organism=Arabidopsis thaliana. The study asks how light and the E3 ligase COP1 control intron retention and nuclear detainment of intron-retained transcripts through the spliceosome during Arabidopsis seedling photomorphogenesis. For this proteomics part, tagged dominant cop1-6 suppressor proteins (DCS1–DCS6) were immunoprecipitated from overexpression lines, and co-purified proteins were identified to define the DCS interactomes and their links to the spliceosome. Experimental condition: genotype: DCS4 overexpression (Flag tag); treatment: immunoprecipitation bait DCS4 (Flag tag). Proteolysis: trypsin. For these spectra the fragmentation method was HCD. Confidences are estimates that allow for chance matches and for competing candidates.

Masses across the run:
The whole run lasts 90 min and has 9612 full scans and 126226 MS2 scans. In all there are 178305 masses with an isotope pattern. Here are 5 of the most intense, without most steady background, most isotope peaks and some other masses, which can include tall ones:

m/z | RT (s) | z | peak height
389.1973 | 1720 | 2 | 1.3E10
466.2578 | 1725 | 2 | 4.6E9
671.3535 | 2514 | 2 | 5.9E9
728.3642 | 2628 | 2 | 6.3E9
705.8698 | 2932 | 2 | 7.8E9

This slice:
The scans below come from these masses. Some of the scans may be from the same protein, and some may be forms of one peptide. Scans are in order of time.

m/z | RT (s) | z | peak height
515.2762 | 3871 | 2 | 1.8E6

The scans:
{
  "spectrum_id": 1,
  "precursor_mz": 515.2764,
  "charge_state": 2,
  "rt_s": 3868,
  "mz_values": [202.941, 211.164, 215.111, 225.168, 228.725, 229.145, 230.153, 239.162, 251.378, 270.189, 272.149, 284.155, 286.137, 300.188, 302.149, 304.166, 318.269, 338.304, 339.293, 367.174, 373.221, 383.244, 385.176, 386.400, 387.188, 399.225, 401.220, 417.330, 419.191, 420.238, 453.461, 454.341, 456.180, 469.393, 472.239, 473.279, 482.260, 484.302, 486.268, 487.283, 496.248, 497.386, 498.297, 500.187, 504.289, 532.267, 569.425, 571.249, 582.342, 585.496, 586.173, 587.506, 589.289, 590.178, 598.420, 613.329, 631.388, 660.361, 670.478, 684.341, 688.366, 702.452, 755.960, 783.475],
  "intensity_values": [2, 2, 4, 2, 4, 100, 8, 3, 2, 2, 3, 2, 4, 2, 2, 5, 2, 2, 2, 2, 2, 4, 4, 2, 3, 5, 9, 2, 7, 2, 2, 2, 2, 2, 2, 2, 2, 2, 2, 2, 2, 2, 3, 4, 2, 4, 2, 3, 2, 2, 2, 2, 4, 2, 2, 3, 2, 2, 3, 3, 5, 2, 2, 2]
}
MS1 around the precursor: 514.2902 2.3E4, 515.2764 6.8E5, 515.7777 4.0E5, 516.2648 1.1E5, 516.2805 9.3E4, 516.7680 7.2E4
Annotated peaks:
m/z 286.137: b3
m/z 399.225: b4
m/z 498.297: b5
m/z 532.267: y5
m/z 613.329: b6
m/z 684.341: b7
Putative IDs:
* VEGLVDAVDI 0.90
From: Anthranilate phosphoribosyltransferase, chloroplastic (PAT1, Q02166)

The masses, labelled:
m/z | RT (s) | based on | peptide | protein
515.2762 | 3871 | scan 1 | VEGLVDAVDI | PAT1